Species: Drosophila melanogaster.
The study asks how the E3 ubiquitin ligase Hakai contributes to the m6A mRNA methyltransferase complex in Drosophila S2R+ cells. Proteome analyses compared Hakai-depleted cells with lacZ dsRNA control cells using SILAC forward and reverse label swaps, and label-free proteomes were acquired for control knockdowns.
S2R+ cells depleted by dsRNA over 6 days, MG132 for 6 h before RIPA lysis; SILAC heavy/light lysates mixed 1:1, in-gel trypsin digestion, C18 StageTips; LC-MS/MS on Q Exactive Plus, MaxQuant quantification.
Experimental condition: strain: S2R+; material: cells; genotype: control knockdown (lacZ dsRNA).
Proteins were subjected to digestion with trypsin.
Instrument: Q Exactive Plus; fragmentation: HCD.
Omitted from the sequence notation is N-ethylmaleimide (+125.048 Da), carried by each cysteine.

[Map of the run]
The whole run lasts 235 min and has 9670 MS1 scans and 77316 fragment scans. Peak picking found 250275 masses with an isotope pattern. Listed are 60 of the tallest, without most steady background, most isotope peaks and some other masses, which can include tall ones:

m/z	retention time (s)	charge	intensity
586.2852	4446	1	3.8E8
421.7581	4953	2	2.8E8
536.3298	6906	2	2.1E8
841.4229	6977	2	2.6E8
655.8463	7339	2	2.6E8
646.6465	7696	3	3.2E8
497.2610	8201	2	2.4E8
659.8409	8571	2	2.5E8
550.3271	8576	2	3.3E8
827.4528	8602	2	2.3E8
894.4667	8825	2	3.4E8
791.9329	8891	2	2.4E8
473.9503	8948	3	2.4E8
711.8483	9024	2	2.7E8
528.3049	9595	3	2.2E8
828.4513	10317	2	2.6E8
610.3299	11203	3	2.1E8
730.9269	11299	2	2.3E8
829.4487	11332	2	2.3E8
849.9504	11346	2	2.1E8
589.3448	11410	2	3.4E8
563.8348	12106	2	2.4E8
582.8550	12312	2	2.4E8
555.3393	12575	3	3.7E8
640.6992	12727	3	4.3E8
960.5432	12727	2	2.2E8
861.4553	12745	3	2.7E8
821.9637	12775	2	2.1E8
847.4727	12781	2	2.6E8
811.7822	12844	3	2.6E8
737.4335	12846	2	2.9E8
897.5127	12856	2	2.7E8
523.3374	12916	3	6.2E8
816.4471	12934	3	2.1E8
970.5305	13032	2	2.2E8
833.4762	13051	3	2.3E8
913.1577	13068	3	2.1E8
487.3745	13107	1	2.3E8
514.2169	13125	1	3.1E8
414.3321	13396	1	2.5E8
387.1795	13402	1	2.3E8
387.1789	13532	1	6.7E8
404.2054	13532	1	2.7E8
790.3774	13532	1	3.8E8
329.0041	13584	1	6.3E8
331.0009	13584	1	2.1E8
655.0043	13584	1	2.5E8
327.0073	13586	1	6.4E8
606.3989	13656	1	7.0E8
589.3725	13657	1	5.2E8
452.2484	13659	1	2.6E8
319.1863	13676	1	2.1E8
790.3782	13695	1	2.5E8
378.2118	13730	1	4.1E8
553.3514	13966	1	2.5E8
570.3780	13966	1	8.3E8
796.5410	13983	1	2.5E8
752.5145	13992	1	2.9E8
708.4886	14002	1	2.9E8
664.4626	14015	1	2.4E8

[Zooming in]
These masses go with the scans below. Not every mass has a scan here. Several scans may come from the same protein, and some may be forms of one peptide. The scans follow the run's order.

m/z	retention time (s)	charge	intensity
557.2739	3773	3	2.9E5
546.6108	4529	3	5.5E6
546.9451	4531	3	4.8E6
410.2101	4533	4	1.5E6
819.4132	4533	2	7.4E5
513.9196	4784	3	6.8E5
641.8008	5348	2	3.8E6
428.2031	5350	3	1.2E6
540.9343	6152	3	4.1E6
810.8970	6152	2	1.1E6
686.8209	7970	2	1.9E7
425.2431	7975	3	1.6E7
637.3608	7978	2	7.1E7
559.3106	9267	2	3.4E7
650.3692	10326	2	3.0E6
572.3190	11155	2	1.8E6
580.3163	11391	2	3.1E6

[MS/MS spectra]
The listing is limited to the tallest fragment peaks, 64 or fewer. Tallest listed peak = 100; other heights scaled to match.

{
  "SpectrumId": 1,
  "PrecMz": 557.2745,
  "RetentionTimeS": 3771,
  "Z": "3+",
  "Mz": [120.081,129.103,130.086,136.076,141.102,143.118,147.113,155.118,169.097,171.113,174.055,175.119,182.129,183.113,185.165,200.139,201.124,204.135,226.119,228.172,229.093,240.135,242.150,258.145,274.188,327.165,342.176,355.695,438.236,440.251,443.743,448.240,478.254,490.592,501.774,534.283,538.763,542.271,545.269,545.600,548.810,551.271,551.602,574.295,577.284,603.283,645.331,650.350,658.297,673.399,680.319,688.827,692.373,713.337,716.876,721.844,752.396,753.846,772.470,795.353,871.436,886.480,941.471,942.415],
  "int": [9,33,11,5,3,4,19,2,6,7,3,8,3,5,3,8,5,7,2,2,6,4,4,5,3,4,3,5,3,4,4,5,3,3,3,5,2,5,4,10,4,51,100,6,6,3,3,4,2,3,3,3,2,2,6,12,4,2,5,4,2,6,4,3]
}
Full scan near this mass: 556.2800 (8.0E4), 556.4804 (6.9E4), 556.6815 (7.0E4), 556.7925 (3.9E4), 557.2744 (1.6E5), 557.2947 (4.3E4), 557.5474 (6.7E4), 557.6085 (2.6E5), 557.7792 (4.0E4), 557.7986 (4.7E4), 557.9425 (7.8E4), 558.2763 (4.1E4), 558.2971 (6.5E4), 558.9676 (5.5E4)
Fragment annotation:
- 147.113: y1
- 448.240: y4
- 577.284: y5
- 795.353: y6
- 942.415: y7
- 721.844: y11^2
- 438.236: b7^2
- 129.103: y1-18
- 130.086: y1-17
- 258.145: y2-18
- 713.337: y11-17^2
- 355.695: b6-18^2
- 603.283: b9-17^2
- 688.827: b11-18^2
- 753.846: b12-17^2
- 200.139: a2
- 551.271: precursor-18^3
- 551.602: precursor-17^3
- 228.172: internal VK
- 120.081: Imm-F
Proposed peptides:
1. QVKDKEFW[+31.9898]EATEK 0.90

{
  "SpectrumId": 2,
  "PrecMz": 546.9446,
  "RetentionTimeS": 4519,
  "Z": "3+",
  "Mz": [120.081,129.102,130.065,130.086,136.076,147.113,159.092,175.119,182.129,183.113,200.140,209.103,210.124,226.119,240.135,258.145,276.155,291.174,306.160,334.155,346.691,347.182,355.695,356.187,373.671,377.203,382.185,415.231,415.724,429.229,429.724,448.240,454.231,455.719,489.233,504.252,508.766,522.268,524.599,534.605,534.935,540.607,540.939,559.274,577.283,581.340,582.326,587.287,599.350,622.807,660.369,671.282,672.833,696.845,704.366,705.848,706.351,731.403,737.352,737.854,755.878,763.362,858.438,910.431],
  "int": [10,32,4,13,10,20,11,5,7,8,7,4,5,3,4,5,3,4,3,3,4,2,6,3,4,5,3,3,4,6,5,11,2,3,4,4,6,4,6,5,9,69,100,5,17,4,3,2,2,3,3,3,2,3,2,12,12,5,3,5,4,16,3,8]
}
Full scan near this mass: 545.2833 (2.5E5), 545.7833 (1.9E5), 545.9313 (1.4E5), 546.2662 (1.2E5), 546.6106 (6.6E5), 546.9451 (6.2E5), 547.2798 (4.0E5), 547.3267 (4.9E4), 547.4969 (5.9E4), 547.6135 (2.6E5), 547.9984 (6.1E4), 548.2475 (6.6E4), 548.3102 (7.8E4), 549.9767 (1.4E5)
Fragment annotation:
- 147.113: y1
- 276.155: y2
- 377.203: y3
- 448.240: y4
- 577.283: y5
- 763.362: y6
- 382.185: y6^2
- 910.431: y7
- 455.719: y7^2
- 705.848: y11^2
- 599.350: b5
- 129.102: y1-18
- 130.086: y1-17
- 258.145: y2-18
- 559.274: y5-18
- 373.671: y6-17^2
- 696.845: y11-18^2
- 210.124: b2-18
- 454.231: b4-17
- 581.340: b5-18
- 582.326: b5-17
- 291.174: b5-18^2
- 355.695: b6-18^2
- 356.187: b6-17^2
- 858.438: b7-17
- 429.229: b7-18^2
- 429.724: b7-17^2
- 522.268: b8-18^2
- 587.287: b9-17^2
- 622.807: b10-17^2
- 672.833: b11-18^2
- 737.352: b12-18^2
- 200.140: a2
- 540.607: precursor-18^3
- 540.939: precursor-17^3
- 306.160: internal FW-28
- 334.155: internal FW
- 120.081: Imm-F
- 159.092: Imm-W
- 706.351: y11^2 13C
- 737.854: b12-18^2 13C
Proposed peptides:
1. QVKDKEFWEATEK at M+1 0.99

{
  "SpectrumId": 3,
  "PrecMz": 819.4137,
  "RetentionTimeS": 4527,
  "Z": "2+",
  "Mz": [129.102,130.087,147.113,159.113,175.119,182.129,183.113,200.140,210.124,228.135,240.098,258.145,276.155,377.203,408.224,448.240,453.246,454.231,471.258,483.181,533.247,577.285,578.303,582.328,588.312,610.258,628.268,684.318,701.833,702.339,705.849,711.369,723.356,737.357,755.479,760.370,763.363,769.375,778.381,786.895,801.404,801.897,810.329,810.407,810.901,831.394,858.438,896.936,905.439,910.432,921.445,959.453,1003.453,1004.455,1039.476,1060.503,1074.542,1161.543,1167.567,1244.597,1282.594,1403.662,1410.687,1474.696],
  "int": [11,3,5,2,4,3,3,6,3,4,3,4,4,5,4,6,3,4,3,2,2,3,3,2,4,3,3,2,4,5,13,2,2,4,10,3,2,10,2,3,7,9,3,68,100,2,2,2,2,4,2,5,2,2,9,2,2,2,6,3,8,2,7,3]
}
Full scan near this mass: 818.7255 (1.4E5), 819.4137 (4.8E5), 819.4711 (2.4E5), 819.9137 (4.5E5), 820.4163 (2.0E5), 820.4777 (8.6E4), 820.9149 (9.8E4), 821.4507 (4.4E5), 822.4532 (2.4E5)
Against scan 1, this peptide measures about 31.99 Da lighter. Shared peaks include scan 1's y1, y4 and y5. Moved by the same mass, divided by the ion's charge: that scan's y6 to 763.363, y7 to 910.432, y11^2 to 705.849.
Fragment annotation:
- 147.113: y1
- 276.155: y2
- 377.203: y3
- 448.240: y4
- 577.285: y5
- 763.363: y6
- 910.432: y7
- 1039.476: y8
- 1167.567: y9
- 1282.594: y10
- 1410.687: y11
- 705.849: y11^2
- 228.135: b2
- 471.258: b4
- 129.102: y1-18
- 130.087: y1-17
- 258.145: y2-18
- 210.124: b2-18
- 453.246: b4-18
- 454.231: b4-17
- 582.328: b5-17
- 711.369: b6-17
- 858.438: b7-17
- 1244.597: b10-17
- 1474.696: b12-17
- 737.357: b12-18^2
- 200.140: a2
- 810.407: precursor-18^2
- 810.901: precursor-17^2
Proposed peptides:
1. QVKDKEFWEATEK 0.99

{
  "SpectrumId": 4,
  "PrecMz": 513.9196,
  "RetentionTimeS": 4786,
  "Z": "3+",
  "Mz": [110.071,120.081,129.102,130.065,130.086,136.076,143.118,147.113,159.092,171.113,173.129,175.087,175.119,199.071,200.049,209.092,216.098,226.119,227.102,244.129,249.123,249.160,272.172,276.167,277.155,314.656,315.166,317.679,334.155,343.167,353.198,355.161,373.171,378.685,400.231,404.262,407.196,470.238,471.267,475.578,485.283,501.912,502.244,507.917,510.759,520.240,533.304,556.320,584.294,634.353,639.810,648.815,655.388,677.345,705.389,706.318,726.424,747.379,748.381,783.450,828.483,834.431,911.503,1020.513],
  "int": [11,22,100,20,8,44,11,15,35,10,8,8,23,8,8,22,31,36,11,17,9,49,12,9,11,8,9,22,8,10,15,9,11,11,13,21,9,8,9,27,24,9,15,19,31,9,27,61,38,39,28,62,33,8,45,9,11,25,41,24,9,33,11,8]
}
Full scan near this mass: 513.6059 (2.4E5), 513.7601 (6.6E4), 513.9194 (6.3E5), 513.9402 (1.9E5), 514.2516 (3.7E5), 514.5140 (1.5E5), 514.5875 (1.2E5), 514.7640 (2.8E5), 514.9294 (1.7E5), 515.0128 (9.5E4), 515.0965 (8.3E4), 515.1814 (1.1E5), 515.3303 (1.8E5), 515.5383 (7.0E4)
Fragment annotation:
- 175.119: y1
- 276.167: y2
- 404.262: y3
- 533.304: y4
- 634.353: y5
- 317.679: y5^2
- 705.389: y6
- 353.198: y6^2
- 834.431: y7
- 1020.513: y8
- 510.759: y8^2
- 584.294: y9^2
- 648.815: y10^2
- 475.578: y11^3
- 244.129: b2
- 373.171: b3
- 520.240: b4
- 706.318: b5
- 502.244: y8-17^2
- 639.810: y10-18^2
- 226.119: b2-18
- 227.102: b2-17
- 355.161: b3-18
- 507.917: precursor-18^3
- 334.155: internal FW
- 120.081: Imm-F
- 159.092: Imm-W
Proposed peptides:
1. DKEFWEATEKTR 0.99

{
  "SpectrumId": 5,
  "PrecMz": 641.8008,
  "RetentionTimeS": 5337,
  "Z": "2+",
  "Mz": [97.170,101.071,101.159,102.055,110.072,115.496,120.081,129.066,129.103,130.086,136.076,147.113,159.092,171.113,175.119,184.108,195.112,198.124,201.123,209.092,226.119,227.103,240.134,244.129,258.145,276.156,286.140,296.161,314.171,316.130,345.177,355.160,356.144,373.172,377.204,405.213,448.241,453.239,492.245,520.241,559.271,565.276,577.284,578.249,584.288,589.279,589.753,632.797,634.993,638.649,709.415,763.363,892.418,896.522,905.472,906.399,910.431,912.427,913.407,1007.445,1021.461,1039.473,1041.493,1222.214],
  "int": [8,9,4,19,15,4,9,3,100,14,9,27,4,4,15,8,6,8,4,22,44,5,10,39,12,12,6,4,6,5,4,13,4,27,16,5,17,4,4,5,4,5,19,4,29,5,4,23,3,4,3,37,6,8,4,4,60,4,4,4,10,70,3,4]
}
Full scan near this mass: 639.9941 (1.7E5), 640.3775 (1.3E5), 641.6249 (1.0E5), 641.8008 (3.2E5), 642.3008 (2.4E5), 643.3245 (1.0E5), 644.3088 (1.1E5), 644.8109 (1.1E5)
Against scan 4, this peptide measures about 257.15 Da lighter. Shared peaks include that scan's b2, b3 and b4. Moved by the same mass: scan 4's y3 to 147.113 (y1 here), y4 to 276.156 (y2 here), y5 to 377.204 (y3 here), y6 to 448.241 (y4 here), y7 to 577.284 (y5 here).
Fragment annotation:
- 147.113: y1
- 276.156: y2
- 377.204: y3
- 448.241: y4
- 577.284: y5
- 763.363: y6
- 910.431: y7
- 1039.473: y8
- 584.288: y9^2
- 244.129: b2
- 373.172: b3
- 520.241: b4
- 906.399: b7
- 1007.445: b8
- 129.103: y1-18
- 130.086: y1-17
- 258.145: y2-18
- 559.271: y5-18
- 892.418: y7-18
- 1021.461: y8-18
- 226.119: b2-18
- 227.103: b2-17
- 355.160: b3-18
- 356.144: b3-17
- 345.177: a3
- 492.245: a4
- 632.797: precursor-18^2
- 316.130: internal WE
- 405.213: internal KEF
- 102.055: Imm-E
- 120.081: Imm-F
- 159.092: Imm-W
Proposed peptides:
1. DKEFWEATEK 0.99

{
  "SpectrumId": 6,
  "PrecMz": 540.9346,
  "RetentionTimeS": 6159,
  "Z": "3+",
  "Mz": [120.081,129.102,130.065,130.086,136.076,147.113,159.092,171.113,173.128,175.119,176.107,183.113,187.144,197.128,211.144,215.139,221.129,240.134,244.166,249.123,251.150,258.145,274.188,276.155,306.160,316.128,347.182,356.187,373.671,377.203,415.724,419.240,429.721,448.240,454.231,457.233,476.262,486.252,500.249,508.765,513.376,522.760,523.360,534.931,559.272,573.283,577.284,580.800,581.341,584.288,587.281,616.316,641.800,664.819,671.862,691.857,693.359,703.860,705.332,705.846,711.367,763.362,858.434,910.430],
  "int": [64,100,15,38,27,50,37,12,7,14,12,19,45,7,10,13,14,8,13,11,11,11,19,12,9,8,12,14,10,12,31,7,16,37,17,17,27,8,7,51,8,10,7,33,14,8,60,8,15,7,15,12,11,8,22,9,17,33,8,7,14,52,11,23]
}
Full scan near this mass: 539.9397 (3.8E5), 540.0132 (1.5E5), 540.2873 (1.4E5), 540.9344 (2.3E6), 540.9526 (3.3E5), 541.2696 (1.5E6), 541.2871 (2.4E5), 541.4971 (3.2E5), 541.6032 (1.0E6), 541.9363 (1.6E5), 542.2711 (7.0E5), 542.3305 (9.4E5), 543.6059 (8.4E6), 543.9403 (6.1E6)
Relative to scan 3, this peptide measures about 17.03 Da lighter. Recurring here: scan 3's y1, y2, y3, y4, y5, y6, y7 and y11^2. Moved by the same mass: that scan's b4 to 454.231.
Fragment annotation:
- 147.113: y1
- 276.155: y2
- 377.203: y3
- 448.240: y4
- 577.284: y5
- 763.362: y6
- 910.430: y7
- 584.288: y9^2
- 641.800: y10^2
- 705.846: y11^2
- 454.231: b4
- 711.367: b6
- 356.187: b6^2
- 858.434: b7
- 429.721: b7^2
- 522.760: b8^2
- 587.281: b9^2
- 129.102: y1-18
- 130.086: y1-17
- 258.145: y2-18
- 559.272: y5-18
- 373.671: y6-17^2
- 693.359: b6-18
- 347.182: b6-18^2
- 183.113: a2
- 534.931: precursor-18^3
- 316.128: internal WE
- 120.081: Imm-F
- 159.092: Imm-W
Proposed peptides:
1. [-17.0265]-QVKDKEFWEATEK 0.99

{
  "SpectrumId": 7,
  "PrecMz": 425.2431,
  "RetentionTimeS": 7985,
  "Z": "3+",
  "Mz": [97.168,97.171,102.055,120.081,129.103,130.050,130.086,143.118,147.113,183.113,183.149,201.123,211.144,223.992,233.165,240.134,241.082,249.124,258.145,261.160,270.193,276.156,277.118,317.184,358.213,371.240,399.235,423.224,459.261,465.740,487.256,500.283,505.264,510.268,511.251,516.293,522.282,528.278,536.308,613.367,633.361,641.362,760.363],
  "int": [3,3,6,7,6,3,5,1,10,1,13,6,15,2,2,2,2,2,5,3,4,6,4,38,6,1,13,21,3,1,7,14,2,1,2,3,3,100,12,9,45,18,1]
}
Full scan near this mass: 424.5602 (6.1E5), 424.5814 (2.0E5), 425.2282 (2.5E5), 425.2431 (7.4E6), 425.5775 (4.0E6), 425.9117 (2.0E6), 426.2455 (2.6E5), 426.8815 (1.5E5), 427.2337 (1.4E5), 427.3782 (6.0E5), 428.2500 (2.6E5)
Fragment annotation:
- 147.113: y1
- 276.156: y2
- 423.224: y3
- 536.308: y4
- 633.361: y5
- 317.184: y5^2
- 270.193: b2
- 399.235: b3
- 528.278: b4
- 641.362: b5
- 129.103: y1-18
- 130.086: y1-17
- 258.145: y2-18
- 510.268: b4-18
- 511.251: b4-17
- 371.240: a3
- 500.283: a4
- 613.367: a5
- 183.149: internal IP-28
- 211.144: internal IP
- 233.165: internal LF-28
- 249.124: internal FE-28
- 261.160: internal LF
- 277.118: internal FE
- 358.213: internal PLF
- 487.256: internal PLFE
- 102.055: Imm-E
- 120.081: Imm-F
Proposed peptides:
1. RLEEIPLFEK 0.99

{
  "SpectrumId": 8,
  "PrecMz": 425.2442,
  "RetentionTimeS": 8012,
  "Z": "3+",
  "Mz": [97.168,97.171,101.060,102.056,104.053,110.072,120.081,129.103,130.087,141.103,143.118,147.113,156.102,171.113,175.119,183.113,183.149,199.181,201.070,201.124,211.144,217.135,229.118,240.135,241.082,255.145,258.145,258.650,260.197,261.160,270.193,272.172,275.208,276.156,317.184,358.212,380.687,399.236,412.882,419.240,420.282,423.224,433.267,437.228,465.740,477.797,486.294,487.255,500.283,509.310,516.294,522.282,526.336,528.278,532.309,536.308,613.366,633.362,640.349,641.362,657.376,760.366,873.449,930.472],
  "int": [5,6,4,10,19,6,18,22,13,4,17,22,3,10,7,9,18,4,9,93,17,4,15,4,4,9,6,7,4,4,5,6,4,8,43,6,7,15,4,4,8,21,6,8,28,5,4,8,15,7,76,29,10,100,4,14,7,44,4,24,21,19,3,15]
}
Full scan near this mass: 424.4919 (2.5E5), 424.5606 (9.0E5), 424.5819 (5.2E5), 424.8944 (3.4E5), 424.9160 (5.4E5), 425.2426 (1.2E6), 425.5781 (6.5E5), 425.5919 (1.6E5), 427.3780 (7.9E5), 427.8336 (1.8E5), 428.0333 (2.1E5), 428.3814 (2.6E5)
Same precursor as scan 7 and at about the same time. Recurring here: that scan's b4, b5, y1, y2, y3, y4, y5 and y5^2.
Fragment annotation:
- 147.113: y1
- 276.156: y2
- 423.224: y3
- 536.308: y4
- 633.362: y5
- 317.184: y5^2
- 270.193: b2
- 399.236: b3
- 528.278: b4
- 641.362: b5
- 129.103: y1-18
- 130.087: y1-17
- 258.145: y2-18
- 500.283: a4
- 613.366: a5
- 419.240: precursor-18^3
- 358.212: internal PLF
- 487.255: internal PLFE
- 102.056: Imm-E
- 120.081: Imm-F
Proposed peptides:
1. RLEEIPLFEK 0.99

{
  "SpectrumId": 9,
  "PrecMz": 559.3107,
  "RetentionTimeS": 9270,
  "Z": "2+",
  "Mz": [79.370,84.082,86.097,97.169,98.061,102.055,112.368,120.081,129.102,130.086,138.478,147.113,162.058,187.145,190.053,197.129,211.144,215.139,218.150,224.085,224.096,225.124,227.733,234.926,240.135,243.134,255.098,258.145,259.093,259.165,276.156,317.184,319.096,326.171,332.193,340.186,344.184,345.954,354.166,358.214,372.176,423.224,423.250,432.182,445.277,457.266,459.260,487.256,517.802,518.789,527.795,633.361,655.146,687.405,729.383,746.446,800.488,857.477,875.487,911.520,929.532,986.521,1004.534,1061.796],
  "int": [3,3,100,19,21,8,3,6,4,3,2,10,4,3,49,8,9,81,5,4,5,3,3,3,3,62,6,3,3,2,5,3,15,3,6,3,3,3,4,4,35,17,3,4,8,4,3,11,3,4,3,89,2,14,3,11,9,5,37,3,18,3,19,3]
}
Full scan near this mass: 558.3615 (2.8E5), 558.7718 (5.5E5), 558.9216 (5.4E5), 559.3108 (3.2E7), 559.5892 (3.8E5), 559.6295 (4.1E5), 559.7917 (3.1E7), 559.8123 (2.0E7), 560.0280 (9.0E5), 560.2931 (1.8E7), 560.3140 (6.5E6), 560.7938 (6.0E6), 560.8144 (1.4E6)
Relative to scan 7, the neutral mass is about 156.10 Da lighter. Shared peaks include scan 7's y1, y2, y3, y5 and y5^2. Shifted by that mass: that scan's b3 to 243.134 (b2 here), b4 to 372.176 (b3 here).
Fragment annotation:
- 147.113: y1
- 276.156: y2
- 423.224: y3
- 633.361: y5
- 317.184: y5^2
- 746.446: y6
- 875.487: y7
- 1004.534: y8
- 243.134: b2
- 372.176: b3
- 129.102: y1-18
- 130.086: y1-17
- 258.145: y2-18
- 857.477: y7-18
- 986.521: y8-18
- 225.124: b2-18
- 354.166: b3-18
- 215.139: a2
- 344.184: a3
- 211.144: internal IP
- 259.093: internal EE
- 340.186: internal EIP
- 358.214: internal PLF
- 487.256: internal PLFE
- 84.082: Imm-K-17
- 86.097: Imm-L/I
- 102.055: Imm-E
- 120.081: Imm-F
Proposed peptides:
1. LEEIPLFEK 0.99

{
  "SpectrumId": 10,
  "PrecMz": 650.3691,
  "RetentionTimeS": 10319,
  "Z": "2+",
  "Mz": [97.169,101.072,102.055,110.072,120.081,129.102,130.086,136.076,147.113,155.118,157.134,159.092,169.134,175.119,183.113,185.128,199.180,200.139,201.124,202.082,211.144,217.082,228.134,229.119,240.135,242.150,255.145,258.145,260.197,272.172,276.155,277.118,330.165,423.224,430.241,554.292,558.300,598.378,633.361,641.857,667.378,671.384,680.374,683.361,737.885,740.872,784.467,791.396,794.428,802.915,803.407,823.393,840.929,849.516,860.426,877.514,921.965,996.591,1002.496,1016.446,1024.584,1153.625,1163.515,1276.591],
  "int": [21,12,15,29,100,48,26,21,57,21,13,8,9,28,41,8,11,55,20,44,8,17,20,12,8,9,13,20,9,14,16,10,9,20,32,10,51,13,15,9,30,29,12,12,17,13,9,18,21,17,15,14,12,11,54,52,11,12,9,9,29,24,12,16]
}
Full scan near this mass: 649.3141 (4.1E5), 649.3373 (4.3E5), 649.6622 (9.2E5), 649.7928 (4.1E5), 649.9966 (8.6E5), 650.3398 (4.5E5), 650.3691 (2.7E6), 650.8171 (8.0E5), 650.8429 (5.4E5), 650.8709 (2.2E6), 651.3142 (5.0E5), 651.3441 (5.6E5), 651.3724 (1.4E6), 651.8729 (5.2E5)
Relative to scan 8, this peptide measures about 26.01 Da heavier. Shared peaks include that scan's y1, y2, y3 and y5. Moved by the same mass: that scan's b4 to 554.292, b5 to 667.378.
Fragment annotation:
- 147.113: y1
- 276.155: y2
- 423.224: y3
- 633.361: y5
- 554.292: b4
- 667.378: b5
- 877.514: b7
- 1024.584: b8
- 1153.625: b9
- 129.102: y1-18
- 130.086: y1-17
- 258.145: y2-18
- 849.516: a7
- 996.591: a8
- 641.857: precursor-17^2
- 102.055: Imm-E
- 120.081: Imm-F
Proposed peptides:
1. [+26.0157]-RLEEIPLFEK 0.50

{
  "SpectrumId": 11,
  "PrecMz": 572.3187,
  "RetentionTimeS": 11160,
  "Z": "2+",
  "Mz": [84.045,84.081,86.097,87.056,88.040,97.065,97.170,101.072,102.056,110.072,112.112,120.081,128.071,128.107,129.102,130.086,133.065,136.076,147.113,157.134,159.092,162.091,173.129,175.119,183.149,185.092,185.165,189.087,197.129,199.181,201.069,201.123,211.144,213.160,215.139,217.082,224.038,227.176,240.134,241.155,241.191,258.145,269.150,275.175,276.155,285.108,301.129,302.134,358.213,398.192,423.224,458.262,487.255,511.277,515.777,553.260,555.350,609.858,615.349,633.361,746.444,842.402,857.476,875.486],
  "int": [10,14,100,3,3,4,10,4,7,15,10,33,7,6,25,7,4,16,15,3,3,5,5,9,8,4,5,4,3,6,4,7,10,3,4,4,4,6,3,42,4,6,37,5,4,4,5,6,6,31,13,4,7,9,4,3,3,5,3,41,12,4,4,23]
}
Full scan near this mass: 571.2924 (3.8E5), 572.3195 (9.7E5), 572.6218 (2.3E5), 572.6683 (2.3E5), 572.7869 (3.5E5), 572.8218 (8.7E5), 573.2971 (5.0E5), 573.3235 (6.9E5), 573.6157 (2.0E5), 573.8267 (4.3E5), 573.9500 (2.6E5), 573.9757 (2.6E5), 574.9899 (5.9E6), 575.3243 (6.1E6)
Relative to scan 9, the neutral mass is about 26.02 Da heavier. Shared peaks include that scan's y1, y2, y3, y5, y6 and y7. Shifted by that mass: scan 9's b2 to 269.150, b3 to 398.192.
Fragment annotation:
- 147.113: y1
- 276.155: y2
- 423.224: y3
- 633.361: y5
- 746.444: y6
- 875.486: y7
- 269.150: b2
- 398.192: b3
- 511.277: b4
- 129.102: y1-18
- 130.086: y1-17
- 258.145: y2-18
- 615.349: y5-18
- 857.476: y7-18
- 112.112: a1
- 241.155: a2
- 183.149: internal IP-28
- 211.144: internal IP
- 358.213: internal PLF
- 487.255: internal PLFE
- 84.045: Imm-E-18
- 84.081: Imm-K-17
- 86.097: Imm-L/I
- 102.056: Imm-E
- 120.081: Imm-F
Proposed peptides:
1. [+26.0157]-LEEIPLFEK 0.80

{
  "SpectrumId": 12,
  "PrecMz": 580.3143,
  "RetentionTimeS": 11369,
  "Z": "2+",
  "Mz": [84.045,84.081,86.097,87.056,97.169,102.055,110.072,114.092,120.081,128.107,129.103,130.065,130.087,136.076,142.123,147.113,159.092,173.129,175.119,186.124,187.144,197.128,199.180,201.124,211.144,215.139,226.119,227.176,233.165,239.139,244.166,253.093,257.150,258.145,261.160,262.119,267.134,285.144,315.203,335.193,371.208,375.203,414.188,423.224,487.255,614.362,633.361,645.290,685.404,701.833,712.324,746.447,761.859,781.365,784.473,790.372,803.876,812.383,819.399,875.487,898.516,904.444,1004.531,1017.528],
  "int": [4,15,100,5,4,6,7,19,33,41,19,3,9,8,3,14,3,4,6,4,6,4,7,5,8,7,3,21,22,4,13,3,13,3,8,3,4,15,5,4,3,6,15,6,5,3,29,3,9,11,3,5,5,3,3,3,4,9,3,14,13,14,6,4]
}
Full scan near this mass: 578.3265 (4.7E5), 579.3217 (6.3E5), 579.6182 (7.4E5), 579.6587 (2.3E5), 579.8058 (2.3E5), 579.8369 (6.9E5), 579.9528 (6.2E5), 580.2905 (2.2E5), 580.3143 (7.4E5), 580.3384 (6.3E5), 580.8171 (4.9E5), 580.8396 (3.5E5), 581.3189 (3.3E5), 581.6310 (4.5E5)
Against scan 9, this peptide measures about 42.01 Da heavier. Recurring here: that scan's y1, y3, y5, y6, y7 and y8. Moved by the same mass: scan 9's b2 to 285.144, b3 to 414.188.
Fragment annotation:
- 147.113: y1
- 423.224: y3
- 633.361: y5
- 746.447: y6
- 875.487: y7
- 1004.531: y8
- 285.144: b2
- 414.188: b3
- 129.103: y1-18
- 130.087: y1-17
- 258.145: y2-18
- 267.134: b2-18
- 128.107: a1
- 257.150: a2
- 211.144: internal IP
- 233.165: internal LF-28
- 261.160: internal LF
- 487.255: internal PLFE
- 84.045: Imm-E-18
- 84.081: Imm-K-17
- 86.097: Imm-L/I
- 102.055: Imm-E
- 120.081: Imm-F
Proposed peptides:
1. [+42.0106]-LEEIPLFEK 0.85

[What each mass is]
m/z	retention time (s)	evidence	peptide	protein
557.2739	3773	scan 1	QVKDKEFW[+31.9898]EATEK	eIF3a
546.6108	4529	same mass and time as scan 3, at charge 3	QVKDKEFWEATEK	eIF3a
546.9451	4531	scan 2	QVKDKEFWEATEK at M+1	eIF3a
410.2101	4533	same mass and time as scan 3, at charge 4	QVKDKEFWEATEK	eIF3a
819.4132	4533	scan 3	QVKDKEFWEATEK	eIF3a
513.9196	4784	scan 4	DKEFWEATEKTR	eIF3a
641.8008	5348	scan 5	DKEFWEATEK	eIF3a
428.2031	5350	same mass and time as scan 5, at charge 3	DKEFWEATEK	eIF3a
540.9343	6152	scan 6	[-17.0265]-QVKDKEFWEATEK	eIF3a
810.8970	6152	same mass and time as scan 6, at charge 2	[-17.0265]-QVKDKEFWEATEK	eIF3a
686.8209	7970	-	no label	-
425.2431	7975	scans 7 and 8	RLEEIPLFEK	eIF3a
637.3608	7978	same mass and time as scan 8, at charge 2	RLEEIPLFEK	eIF3a
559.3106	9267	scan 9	LEEIPLFEK	eIF3a
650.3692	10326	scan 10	[+26.0157]-RLEEIPLFEK (uncertain)	eIF3a, if the peptide is right
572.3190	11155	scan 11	[+26.0157]-LEEIPLFEK (uncertain)	eIF3a, if the peptide is right
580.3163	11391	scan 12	[+42.0106]-LEEIPLFEK	eIF3a

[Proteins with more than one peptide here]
- Scans 1, 2, 3, 4, 5, 6, 7, 8, 9 and 12: 5 peptides of Eukaryotic translation initiation factor 3 subunit A (eIF3a, Q9VN25). These scans cover residues 706-715 and 721-735 of its 1140 residues. Scans 10 and 11 may belong here too.